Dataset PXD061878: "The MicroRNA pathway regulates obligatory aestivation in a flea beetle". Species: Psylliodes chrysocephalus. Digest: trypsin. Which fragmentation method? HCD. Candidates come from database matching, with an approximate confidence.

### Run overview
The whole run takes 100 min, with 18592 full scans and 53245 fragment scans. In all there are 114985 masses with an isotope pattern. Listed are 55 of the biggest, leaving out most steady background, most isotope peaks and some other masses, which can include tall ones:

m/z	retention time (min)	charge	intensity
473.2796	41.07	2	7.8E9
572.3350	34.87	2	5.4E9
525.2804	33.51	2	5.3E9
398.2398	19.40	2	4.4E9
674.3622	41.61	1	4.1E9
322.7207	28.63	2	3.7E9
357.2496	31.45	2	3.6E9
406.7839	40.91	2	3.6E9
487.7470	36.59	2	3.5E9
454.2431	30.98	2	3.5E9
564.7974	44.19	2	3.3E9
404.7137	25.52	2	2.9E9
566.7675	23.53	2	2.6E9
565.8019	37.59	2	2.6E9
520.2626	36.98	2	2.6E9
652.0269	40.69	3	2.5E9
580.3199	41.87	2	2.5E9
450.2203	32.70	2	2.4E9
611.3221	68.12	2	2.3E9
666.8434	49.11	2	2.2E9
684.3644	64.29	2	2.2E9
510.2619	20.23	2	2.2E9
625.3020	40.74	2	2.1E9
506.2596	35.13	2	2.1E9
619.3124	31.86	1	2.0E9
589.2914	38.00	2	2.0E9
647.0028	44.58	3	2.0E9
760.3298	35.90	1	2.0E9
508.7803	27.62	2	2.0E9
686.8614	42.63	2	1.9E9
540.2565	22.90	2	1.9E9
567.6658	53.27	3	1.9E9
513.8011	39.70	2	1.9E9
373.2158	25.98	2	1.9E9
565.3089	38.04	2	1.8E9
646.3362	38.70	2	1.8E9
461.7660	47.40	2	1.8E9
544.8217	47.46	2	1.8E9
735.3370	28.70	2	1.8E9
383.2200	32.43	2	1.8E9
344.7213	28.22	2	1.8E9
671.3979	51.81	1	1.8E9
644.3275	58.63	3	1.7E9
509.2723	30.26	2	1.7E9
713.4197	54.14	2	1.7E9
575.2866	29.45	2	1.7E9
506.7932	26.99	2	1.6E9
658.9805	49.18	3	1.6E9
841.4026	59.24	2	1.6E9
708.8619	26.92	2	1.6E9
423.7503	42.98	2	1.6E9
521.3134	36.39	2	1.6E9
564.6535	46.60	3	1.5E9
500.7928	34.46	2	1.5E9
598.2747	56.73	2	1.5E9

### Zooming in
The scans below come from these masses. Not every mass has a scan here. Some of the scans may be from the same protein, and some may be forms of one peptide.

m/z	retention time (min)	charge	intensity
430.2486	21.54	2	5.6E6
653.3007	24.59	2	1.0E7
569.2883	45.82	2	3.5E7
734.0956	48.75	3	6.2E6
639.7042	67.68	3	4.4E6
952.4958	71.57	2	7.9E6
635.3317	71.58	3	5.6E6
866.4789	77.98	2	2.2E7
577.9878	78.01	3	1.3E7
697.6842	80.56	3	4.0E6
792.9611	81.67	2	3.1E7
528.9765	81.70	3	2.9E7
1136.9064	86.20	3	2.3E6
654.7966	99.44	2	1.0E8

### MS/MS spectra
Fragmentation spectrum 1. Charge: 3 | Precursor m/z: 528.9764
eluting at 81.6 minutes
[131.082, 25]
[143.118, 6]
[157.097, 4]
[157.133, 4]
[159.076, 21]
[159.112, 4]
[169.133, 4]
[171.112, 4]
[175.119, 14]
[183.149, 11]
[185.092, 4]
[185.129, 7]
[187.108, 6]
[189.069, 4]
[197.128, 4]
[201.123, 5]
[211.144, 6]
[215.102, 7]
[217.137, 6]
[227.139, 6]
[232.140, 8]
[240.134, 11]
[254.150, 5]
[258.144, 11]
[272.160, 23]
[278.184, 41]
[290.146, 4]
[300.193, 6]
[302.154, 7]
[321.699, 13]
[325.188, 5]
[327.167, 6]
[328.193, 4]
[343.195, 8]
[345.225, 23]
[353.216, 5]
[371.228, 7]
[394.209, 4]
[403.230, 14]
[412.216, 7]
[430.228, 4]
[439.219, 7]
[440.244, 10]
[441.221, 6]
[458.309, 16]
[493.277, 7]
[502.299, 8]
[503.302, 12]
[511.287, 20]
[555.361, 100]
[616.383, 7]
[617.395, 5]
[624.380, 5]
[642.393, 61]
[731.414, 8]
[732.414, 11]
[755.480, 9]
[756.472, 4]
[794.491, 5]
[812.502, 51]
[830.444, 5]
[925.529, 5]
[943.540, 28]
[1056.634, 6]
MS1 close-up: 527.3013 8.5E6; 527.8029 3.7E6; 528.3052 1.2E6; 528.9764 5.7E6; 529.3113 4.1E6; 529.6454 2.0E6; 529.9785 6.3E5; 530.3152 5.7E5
Interpreted peaks:
  175.119 y1 +R
  232.140 y2 +G
  345.225 y3 +L
  458.309 y4 +I
  555.361 y5 +P
  278.184 y5^2
  321.699 y6^2 +S
  755.480 y7 +L
  812.502 y8 +G
  1056.634 y10 +IM
  159.076 b2 +SA
  272.160 b3 +L
  343.195 b4 +A
  430.228 b5 +S
  830.444 b9
  328.193 y3-NH3
  794.491 y8-H2O
  254.150 b3-H2O
  325.188 b4-H2O
  412.216 b5-H2O
  511.287 b6-H2O
  131.082 a2
  143.118 internal GL-CO
  157.097 internal SP-CO
  157.133 internal AL-CO
  159.112 internal SV-CO
  171.112 internal GL
  183.149 internal PI-CO
  185.092 internal SP
  185.129 internal AL
  187.108 internal SV
  189.069 internal MG
  201.123 internal LS
  211.144 internal PI
  240.134 internal ASV-H2O
  258.144 internal ASV
  300.193 internal SVI
  302.154 internal IMG
  371.228 internal LASV
Potential peptides:
1. SALASVIMGLSPILGR - 0.99
Protein: Protein phosphatase PP2A regulatory subunit A (PSYICH_LOCUS15437, A0A9P0D5U4)

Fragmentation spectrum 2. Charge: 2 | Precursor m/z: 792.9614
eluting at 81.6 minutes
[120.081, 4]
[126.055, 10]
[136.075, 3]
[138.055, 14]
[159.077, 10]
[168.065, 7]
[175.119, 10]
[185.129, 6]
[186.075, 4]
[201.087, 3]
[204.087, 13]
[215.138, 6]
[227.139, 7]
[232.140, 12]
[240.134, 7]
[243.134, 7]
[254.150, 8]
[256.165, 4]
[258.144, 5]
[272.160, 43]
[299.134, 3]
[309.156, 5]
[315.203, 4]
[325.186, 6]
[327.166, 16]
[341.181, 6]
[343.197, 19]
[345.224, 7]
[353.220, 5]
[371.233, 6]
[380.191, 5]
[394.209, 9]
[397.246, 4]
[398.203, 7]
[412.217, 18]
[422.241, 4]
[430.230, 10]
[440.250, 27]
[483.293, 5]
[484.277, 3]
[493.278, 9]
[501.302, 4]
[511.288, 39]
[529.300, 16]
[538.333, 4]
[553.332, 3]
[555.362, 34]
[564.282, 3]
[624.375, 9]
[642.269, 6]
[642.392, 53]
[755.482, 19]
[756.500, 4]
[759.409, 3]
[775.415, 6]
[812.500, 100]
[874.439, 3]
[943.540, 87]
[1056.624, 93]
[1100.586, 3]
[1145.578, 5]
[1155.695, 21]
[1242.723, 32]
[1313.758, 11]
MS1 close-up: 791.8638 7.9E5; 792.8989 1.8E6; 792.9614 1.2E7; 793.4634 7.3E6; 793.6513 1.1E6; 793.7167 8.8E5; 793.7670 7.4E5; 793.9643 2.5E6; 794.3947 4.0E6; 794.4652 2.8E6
Same neutral mass as scan 1, in a different charge state and at about the same time. The peaks in common include scan 1's b5, y1, y2, y3, y5, y7, y8 and y10.
Interpreted peaks:
  175.119 y1 +R
  232.140 y2 +G
  345.224 y3 +L
  555.362 y5 +PI
  755.482 y7 +LS
  812.500 y8 +G
  1056.624 y10 +IM
  1155.695 y11 +V
  1242.723 y12 +S
  1313.758 y13 +A
  159.077 b2 +SA
  272.160 b3 +L
  343.197 b4 +A
  430.230 b5 +S
  529.300 b6 +V
  943.540 b10
  538.333 y5-NH3
  254.150 b3-H2O
  325.186 b4-H2O
  412.217 b5-H2O
  511.288 b6-H2O
  624.375 b7-H2O
  315.203 a4
  501.302 a6
  185.129 internal AL
  240.134 internal ASV-H2O
  256.165 internal ALA
  258.144 internal ASV
Potential peptides:
1. SALASVIMGLSPILGR - 0.99
Protein: Protein phosphatase PP2A regulatory subunit A (PSYICH_LOCUS15437, A0A9P0D5U4)

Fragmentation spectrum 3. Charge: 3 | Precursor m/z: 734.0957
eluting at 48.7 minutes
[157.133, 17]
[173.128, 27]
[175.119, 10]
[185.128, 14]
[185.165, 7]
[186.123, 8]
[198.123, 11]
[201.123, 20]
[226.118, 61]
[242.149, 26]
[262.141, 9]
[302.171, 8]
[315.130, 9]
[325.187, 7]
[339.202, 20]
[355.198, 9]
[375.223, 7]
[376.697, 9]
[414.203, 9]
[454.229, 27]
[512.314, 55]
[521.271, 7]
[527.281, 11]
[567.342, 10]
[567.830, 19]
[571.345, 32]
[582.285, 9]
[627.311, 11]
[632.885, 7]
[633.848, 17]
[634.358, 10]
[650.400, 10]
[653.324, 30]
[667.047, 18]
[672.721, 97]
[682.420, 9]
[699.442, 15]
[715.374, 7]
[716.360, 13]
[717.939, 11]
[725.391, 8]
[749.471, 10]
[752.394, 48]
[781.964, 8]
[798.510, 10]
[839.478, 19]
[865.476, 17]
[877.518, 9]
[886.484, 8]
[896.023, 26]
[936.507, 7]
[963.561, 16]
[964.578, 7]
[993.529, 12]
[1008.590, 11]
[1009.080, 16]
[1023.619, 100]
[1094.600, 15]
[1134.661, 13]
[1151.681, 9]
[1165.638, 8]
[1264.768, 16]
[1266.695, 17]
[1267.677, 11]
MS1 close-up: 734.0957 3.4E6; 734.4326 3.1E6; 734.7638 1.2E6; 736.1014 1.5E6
Interpreted peaks:
  262.141 y2 +DK
  375.223 y3 +L
  571.345 y5 +PV
  699.442 y6 +K
  798.510 y7 +V
  1023.619 y9 +PQ
  512.314 y9^2
  1151.681 y10 +Q
  1264.768 y11 +I
  632.885 y11^2
  682.420 y12^2 +V
  717.939 y13^2 +A
  781.964 y14^2 +Q
  839.478 y15^2 +D
  896.023 y16^2 +L
  1008.590 y18^2 +PQ
  672.721 y18^3
  185.128 b2 +IA
  936.507 b9
  1134.661 y10-NH3
  567.342 y10-H2O^2
  567.830 y10-NH3^2
  157.133 a2
  315.130 internal DQA
  325.187 internal PQV
  339.202 internal PQL
  454.229 internal PQLD
  582.285 internal PQLDQ
  653.324 internal PQLDQA
Potential peptides:
1. IAPQLDQAVIQPQVKPVLDK - 0.99
Protein: Protein phosphatase PP2A regulatory subunit A (PSYICH_LOCUS15437, A0A9P0D5U4)

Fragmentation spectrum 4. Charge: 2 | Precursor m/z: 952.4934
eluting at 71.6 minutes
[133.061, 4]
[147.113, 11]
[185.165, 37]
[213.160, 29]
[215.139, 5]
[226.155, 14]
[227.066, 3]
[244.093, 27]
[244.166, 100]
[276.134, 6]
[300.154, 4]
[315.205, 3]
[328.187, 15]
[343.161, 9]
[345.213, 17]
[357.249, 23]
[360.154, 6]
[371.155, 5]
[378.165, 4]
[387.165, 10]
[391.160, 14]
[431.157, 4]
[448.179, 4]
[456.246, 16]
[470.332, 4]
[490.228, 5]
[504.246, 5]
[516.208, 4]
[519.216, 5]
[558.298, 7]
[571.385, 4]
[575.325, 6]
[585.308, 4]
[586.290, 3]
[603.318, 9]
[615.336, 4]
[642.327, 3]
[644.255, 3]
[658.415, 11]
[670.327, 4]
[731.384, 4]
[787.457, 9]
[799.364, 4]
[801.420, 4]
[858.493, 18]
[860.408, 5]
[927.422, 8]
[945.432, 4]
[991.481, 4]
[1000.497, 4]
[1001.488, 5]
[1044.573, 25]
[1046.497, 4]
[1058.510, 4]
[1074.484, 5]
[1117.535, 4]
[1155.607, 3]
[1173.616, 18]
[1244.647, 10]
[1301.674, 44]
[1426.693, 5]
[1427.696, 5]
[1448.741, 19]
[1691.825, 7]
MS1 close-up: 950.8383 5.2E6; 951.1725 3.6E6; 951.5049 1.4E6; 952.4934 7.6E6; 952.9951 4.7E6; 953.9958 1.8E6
Interpreted peaks:
  147.113 y1 +K
  244.166 y2 +P
  357.249 y3 +I
  470.332 y4 +I
  571.385 y5 +T
  658.415 y6 +S
  787.457 y7 +E
  858.493 y8 +A
  1044.573 y9 +W
  1173.616 y10 +E
  1244.647 y11 +A
  1301.674 y12 +G
  1448.741 y13 +F
  1691.825 y15 +DQ
  213.160 b2 +LV
  328.187 b3 +D
  456.246 b4 +Q
  603.318 b5 +F
  860.408 b8 +GAE
  1046.497 b9 +W
  1117.535 b10 +A
  226.155 y2-H2O
  1155.607 y10-H2O
  585.308 b5-H2O
  586.290 b5-NH3
  642.327 b6-H2O
  185.165 a2
  215.139 internal TI
  244.093 internal DQ
  276.134 internal QF
  343.161 internal VDQ
  387.165 internal AEW
  391.160 internal DQF
  490.228 internal VDQF
  516.208 internal EWAE
Potential peptides:
1. LVDQFGAEWAESTIIPK - 0.99
Protein: Protein phosphatase PP2A regulatory subunit A (PSYICH_LOCUS15437, A0A9P0D5U4)

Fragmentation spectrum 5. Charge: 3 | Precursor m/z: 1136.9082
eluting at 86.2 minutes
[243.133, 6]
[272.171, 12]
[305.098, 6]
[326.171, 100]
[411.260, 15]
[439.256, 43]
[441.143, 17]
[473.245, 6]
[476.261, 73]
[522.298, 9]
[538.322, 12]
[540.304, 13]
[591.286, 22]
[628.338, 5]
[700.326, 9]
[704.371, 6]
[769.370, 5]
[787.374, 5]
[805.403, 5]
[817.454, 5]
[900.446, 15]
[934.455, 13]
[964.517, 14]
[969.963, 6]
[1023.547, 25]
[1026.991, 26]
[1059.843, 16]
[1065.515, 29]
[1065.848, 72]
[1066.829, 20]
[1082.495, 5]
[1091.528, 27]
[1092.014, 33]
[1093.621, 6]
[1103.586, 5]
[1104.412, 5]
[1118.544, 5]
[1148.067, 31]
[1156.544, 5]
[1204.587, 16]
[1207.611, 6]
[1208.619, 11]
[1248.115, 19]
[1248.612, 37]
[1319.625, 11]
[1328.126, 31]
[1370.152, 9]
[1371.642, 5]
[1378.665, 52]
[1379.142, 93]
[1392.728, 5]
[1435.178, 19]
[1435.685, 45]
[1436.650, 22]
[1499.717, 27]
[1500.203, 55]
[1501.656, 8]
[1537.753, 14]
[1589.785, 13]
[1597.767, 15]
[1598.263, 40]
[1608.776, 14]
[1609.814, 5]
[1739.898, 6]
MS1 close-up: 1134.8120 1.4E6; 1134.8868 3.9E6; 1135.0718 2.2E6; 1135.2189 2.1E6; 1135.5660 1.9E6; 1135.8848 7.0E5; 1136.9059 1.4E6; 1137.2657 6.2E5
Interpreted peaks:
  272.171 y2 +PR
  476.261 y4 +GF
  591.286 y5 +D
  704.371 y6 +I
  817.454 y7 +L
  964.517 y8 +F
  1537.753 y13
  1608.776 y14 +A
  934.455 y16^2 +MQ
  969.963 y17^2 +A
  1026.991 y18^2 +N
  1091.528 y19^2 +E
  1148.067 y20^2 +L
  1204.587 y21^2 +L
  1248.115 y22^2 +S
  1328.126 y23^2 +C(cam)
  1378.665 y24^2 +T
  1435.178 y25^2 +I
  1499.717 y26^2 +E
  1597.767 y28^2 +PV
  1065.515 y28^3
  538.322 b5
  1082.495 y19-H2O^2
  1319.625 y23-NH3^2
  1370.152 y24-NH3^2
  326.171 internal PVE
  439.256 internal PVEI
  540.304 internal PVEIT
  1065.848 y28^3+i
  1248.612 y22^2+i
  1435.685 y25^2+i
  1598.263 y28^2+i
Potential peptides:
1. IVPVEITC(cam)SLLENAMQASENDKFLIDGFPR via the M+2 peak - 0.99
Protein: UMP-CMP kinase (PSYICH_LOCUS1591, A0A9P0CG13)

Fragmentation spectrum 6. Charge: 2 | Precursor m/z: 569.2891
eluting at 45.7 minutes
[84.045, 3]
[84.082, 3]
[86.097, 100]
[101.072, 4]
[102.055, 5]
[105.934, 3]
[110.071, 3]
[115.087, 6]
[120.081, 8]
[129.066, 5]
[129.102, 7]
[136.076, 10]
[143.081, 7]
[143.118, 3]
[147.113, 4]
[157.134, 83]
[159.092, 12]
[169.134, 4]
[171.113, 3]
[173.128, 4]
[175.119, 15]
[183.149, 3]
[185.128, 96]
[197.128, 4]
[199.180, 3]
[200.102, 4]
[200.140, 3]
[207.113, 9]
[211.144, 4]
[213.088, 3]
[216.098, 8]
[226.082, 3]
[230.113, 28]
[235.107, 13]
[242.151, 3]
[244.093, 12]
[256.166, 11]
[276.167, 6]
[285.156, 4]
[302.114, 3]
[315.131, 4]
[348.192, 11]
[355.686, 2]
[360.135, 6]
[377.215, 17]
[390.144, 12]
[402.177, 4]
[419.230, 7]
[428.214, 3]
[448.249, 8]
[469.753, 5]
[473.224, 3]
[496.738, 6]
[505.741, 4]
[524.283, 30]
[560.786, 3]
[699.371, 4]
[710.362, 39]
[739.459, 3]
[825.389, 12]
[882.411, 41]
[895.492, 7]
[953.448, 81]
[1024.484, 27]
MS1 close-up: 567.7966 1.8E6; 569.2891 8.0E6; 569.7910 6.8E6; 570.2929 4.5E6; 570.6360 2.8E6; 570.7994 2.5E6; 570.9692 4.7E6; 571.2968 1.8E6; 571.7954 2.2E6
Interpreted peaks:
  175.119 y1 +R
  276.167 y2 +T
  377.215 y3 +T
  524.283 y4 +F
  710.362 y5 +W
  355.686 y5^2
  825.389 y6 +D
  882.411 y7 +G
  953.448 y8 +A
  1024.484 y9 +A
  185.128 b2 +LA
  256.166 b3 +A
  428.214 b5 +GD
  157.134 a2
  101.072 internal AG-CO
  115.087 internal AA-CO
  129.066 internal AG
  143.081 internal AA
  200.102 internal AAG
  244.093 internal AGD
  302.114 internal DW
  315.131 internal AAGD
  86.097 imm L/I
  120.081 imm F
  159.092 imm W
Potential peptides:
1. LAAGDWFTTR - 0.99
Protein: Protein phosphatase PP2A regulatory subunit A (PSYICH_LOCUS15437, A0A9P0D5U4)

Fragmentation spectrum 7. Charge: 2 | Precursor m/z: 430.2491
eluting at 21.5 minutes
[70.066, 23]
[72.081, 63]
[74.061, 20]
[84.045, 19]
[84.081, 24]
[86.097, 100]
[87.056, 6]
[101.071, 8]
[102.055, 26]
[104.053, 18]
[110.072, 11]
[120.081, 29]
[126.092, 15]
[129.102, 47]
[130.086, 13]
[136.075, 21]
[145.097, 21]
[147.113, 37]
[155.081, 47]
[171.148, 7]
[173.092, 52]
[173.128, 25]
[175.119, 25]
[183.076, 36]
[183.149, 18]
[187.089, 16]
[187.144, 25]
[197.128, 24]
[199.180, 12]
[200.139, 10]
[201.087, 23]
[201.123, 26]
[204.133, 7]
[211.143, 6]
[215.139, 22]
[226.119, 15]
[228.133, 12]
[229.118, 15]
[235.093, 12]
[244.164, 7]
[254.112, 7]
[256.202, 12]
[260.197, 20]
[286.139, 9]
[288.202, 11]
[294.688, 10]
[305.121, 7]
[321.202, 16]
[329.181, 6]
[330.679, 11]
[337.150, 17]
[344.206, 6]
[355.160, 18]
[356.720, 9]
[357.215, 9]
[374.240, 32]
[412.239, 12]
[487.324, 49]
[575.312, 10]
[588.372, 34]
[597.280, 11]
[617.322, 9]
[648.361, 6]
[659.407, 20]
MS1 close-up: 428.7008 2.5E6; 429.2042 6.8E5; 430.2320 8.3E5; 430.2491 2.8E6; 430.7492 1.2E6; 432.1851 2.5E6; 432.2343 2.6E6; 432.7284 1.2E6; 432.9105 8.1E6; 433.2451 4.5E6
Interpreted peaks:
  147.113 y1 +K
  260.197 y2 +L
  374.240 y3 +N
  487.324 y4 +L
  244.164 y4^2
  588.372 y5 +T
  294.688 y5^2
  659.407 y6 +A
  201.087 b2 +EA
  129.102 y1-H2O
  130.086 y1-NH3
  357.215 y3-NH3
  321.202 y6-H2O^2
  356.720 y7-H2O^2
  183.076 b2-H2O
  254.112 b3-H2O
  355.160 b4-H2O
  102.055 a1
  173.092 a2
  187.144 internal TL-CO
  197.128 internal TL-H2O
  200.139 internal LN-CO
  215.139 internal TL
  228.133 internal LN
  329.181 internal TLN
  74.061 imm T
  84.045 imm E-H2O
  84.081 imm K-NH3
  86.097 imm L/I
  87.056 imm N
Potential peptides:
1. EAATLNLK - 0.99
Protein: Protein phosphatase PP2A regulatory subunit A (PSYICH_LOCUS15437, A0A9P0D5U4)

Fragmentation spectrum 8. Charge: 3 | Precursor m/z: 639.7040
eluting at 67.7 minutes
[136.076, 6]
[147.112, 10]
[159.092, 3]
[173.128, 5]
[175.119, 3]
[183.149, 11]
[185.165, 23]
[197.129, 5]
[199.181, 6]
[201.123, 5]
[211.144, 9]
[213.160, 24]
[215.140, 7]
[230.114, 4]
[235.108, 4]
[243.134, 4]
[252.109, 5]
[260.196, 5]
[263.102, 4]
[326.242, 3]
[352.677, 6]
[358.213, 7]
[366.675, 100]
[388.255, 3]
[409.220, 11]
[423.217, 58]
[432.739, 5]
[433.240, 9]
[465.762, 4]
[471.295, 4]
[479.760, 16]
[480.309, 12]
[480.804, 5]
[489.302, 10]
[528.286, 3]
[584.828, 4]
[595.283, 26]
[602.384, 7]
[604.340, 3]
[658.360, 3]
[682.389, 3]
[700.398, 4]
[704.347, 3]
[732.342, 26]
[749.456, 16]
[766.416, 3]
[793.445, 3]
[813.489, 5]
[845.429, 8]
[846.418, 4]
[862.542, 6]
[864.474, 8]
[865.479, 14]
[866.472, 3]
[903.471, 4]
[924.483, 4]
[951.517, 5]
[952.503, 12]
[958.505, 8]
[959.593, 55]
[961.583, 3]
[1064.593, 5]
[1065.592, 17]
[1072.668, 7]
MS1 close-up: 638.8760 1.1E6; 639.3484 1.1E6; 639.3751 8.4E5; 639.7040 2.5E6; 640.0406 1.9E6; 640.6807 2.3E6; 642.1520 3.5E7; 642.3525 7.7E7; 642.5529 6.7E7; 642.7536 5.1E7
Interpreted peaks:
  147.112 y1 +K
  260.196 y2 +L
  388.255 y3 +Q
  489.302 y4 +T
  602.384 y5 +L
  749.456 y6 +F
  862.542 y7 +L
  959.593 y8 +P
  1072.668 y9 +L
  252.109 b2 +HN
  595.283 b5 +TIE
  732.342 b6 +H
  366.675 b6^2
  845.429 b7 +L
  423.217 b7^2
  958.505 b8 +L
  479.760 b8^2
  528.286 b9^2 +P
  584.828 b10^2 +L
  658.360 b11^2 +F
  471.295 y4-H2O
  704.347 a6
  183.149 internal LP-CO
  197.129 internal TI-H2O
  211.144 internal LP
  215.140 internal TI
  230.114 internal TQ
  243.134 internal IE
  358.213 internal PLF
  700.398 internal PLFLTQ
Potential peptides:
1. HNTIEHLLPLFLTQLK - 0.99
Protein: Protein phosphatase PP2A regulatory subunit A (PSYICH_LOCUS15437, A0A9P0D5U4)

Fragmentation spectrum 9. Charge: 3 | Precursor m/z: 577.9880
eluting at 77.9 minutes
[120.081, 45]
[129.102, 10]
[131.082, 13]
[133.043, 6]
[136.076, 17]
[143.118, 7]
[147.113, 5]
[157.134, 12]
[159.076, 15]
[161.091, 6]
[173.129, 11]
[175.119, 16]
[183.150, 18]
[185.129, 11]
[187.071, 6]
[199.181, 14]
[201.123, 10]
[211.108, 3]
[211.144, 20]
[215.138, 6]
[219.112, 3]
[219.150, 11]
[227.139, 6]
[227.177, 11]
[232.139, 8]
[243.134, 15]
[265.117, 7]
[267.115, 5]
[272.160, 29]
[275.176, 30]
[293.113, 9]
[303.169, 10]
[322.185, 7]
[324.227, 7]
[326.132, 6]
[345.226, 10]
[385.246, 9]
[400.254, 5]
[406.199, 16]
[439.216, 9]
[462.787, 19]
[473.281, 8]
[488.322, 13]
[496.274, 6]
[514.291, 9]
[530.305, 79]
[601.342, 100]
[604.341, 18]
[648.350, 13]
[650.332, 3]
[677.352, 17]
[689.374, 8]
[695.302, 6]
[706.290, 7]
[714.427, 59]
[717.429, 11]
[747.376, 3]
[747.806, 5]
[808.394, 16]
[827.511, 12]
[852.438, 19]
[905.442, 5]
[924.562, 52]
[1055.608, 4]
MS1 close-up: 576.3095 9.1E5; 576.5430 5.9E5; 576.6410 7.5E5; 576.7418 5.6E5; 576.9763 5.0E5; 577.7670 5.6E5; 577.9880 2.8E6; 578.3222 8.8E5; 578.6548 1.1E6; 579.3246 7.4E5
Interpreted peaks:
  175.119 y1 +R
  232.139 y2 +G
  345.226 y3 +L
  473.281 y4 +Q
  530.305 y5 +G
  601.342 y6 +A
  714.427 y7 +L
  827.511 y8 +L
  924.562 y9 +P
  462.787 y9^2
  1055.608 y10 +M
  159.076 b2 +SA
  272.160 b3 +I
  385.246 b4 +I
  514.291 b5 +E
  677.352 b6 +Y
  808.394 b7 +M
  905.442 b8 +P
  496.274 b5-H2O
  131.082 a2
  157.134 internal AI-CO
  183.150 internal PL-CO
  185.129 internal AI
  199.181 internal II-CO
  211.144 internal PL
  215.138 internal IE-CO
  227.177 internal II
  243.134 internal IE
  265.117 internal EY-CO
  293.113 internal EY
  324.227 internal PLL
  406.199 internal IEY
  136.076 imm Y
Potential peptides:
1. SAIIEYMPLLAGQLGR - 0.99
Protein: Protein phosphatase PP2A regulatory subunit A (PSYICH_LOCUS15437, A0A9P0D5U4)

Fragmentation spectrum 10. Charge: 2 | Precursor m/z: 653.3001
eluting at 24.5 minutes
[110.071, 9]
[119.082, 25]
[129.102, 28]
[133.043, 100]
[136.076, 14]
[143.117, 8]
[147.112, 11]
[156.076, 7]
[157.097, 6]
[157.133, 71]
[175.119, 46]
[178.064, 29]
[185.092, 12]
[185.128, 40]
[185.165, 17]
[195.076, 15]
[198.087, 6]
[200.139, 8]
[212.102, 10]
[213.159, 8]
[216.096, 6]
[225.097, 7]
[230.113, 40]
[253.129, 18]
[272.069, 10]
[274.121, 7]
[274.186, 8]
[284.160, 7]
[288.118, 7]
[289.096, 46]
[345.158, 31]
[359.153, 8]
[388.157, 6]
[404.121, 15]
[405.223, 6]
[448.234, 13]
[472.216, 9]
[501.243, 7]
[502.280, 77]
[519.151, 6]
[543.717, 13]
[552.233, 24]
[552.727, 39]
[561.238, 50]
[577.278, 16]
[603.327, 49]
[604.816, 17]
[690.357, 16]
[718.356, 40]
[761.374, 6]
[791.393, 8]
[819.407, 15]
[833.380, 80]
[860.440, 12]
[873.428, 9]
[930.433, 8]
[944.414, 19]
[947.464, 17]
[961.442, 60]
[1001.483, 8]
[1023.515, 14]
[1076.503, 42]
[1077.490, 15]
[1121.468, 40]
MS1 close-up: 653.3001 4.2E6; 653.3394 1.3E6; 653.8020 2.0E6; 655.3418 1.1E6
Interpreted peaks:
  175.119 y1 +R
  274.186 y2 +V
  405.223 y3 +M
  502.280 y4 +P
  603.327 y5 +T
  718.356 y6 +D
  833.380 y7 +D
  961.442 y8 +Q
  1121.468 y9 +C(cam)
  561.238 y9^2
  185.128 b2 +AL
  345.158 b3 +C(cam)
  944.414 y8-NH3
  472.216 y8-H2O^2
  552.233 y9-H2O^2
  552.727 y9-NH3^2
  157.133 a2
  274.121 internal LC(cam)
  289.096 internal C(cam)Q
  404.121 internal C(cam)QD
  519.151 internal C(cam)QDD
  133.043 imm C(cam)
Potential peptides:
1. ALC(cam)QDDTPMVR - 0.99
Protein: Protein phosphatase PP2A regulatory subunit A (PSYICH_LOCUS15437, A0A9P0D5U4)

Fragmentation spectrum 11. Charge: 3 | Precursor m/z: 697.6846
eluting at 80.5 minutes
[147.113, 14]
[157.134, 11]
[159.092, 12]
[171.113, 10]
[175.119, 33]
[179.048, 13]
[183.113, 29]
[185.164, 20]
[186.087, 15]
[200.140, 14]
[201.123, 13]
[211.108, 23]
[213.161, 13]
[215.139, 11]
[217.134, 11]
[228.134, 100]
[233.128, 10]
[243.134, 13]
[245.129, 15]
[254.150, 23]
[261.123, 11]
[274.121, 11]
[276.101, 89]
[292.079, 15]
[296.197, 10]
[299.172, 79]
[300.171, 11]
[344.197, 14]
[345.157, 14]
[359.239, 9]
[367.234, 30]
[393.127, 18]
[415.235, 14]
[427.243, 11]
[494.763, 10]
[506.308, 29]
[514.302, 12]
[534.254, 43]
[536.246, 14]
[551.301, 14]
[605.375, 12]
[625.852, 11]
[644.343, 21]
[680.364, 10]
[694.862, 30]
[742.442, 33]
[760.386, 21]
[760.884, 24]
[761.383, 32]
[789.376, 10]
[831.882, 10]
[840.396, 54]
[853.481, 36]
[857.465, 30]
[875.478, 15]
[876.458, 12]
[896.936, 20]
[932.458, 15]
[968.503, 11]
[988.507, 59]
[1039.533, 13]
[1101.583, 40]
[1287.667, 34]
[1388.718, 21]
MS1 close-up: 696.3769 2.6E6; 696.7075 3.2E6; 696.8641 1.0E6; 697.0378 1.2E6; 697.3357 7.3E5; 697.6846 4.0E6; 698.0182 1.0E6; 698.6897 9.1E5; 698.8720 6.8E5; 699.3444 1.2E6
Interpreted peaks:
  175.119 y1 +R
  359.239 y3 +AI
  506.308 y4 +F
  605.375 y5 +V
  742.442 y6 +H
  857.465 y7 +D
  988.507 y8 +M
  494.763 y8^2
  1101.583 y9 +L
  551.301 y9^2
  1287.667 y10 +W
  644.343 y10^2
  1388.718 y11 +T
  694.862 y11^2
  760.386 y12^2 +M
  840.396 y13^2 +C(cam)
  896.936 y14^2 +L
  932.458 y15^2 +A
  228.134 b2 +LN
  299.172 b3 +A
  831.882 y13-NH3^2
  211.108 b2-NH3
  200.140 a2
  186.087 internal NA
  274.121 internal LC(cam)
  292.079 internal C(cam)M
  300.171 internal WL
  345.157 internal ALC(cam)
  393.127 internal C(cam)MT
  159.092 imm W
  760.884 y12^2+i
  761.383 y12^2+2i
Potential peptides:
1. LNALC(cam)MTWLMDHVFAIR - 0.99
Protein: Protein phosphatase PP2A regulatory subunit A (PSYICH_LOCUS15437, A0A9P0D5U4)

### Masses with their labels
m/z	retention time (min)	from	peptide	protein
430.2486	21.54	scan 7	EAATLNLK	Protein phosphatase PP2A regulatory subunit A (A0A9P0D5U4)
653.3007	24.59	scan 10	ALC(cam)QDDTPMVR	Protein phosphatase PP2A regulatory subunit A (A0A9P0D5U4)
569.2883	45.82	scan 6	LAAGDWFTTR	Protein phosphatase PP2A regulatory subunit A (A0A9P0D5U4)
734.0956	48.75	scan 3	IAPQLDQAVIQPQVKPVLDK	Protein phosphatase PP2A regulatory subunit A (A0A9P0D5U4)
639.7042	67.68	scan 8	HNTIEHLLPLFLTQLK	Protein phosphatase PP2A regulatory subunit A (A0A9P0D5U4)
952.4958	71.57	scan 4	LVDQFGAEWAESTIIPK	Protein phosphatase PP2A regulatory subunit A (A0A9P0D5U4)
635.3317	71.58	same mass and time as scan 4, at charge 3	LVDQFGAEWAESTIIPK	Protein phosphatase PP2A regulatory subunit A (A0A9P0D5U4)
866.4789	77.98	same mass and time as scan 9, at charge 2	SAIIEYMPLLAGQLGR	Protein phosphatase PP2A regulatory subunit A (A0A9P0D5U4)
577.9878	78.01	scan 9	SAIIEYMPLLAGQLGR	Protein phosphatase PP2A regulatory subunit A (A0A9P0D5U4)
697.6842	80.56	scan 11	LNALC(cam)MTWLMDHVFAIR	Protein phosphatase PP2A regulatory subunit A (A0A9P0D5U4)
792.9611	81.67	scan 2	SALASVIMGLSPILGR	Protein phosphatase PP2A regulatory subunit A (A0A9P0D5U4)
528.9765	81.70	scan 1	SALASVIMGLSPILGR	Protein phosphatase PP2A regulatory subunit A (A0A9P0D5U4)
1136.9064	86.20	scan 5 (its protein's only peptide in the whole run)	IVPVEITC(cam)SLLENAMQASENDKFLIDGFPR via the M+2 peak	UMP-CMP kinase (A0A9P0CG13) (rests on one peptide)
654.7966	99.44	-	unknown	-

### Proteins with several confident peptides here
- Scans 1, 2, 3, 4, 6, 7, 8, 9, 10 and 11: 9 peptides of Protein phosphatase PP2A regulatory subunit A (PSYICH_LOCUS15437, A0A9P0D5U4). These scans cover residues 137-146, 174-184, 345-376, 423-438, 445-469, 471-487 and 549-568 of its 599 residues.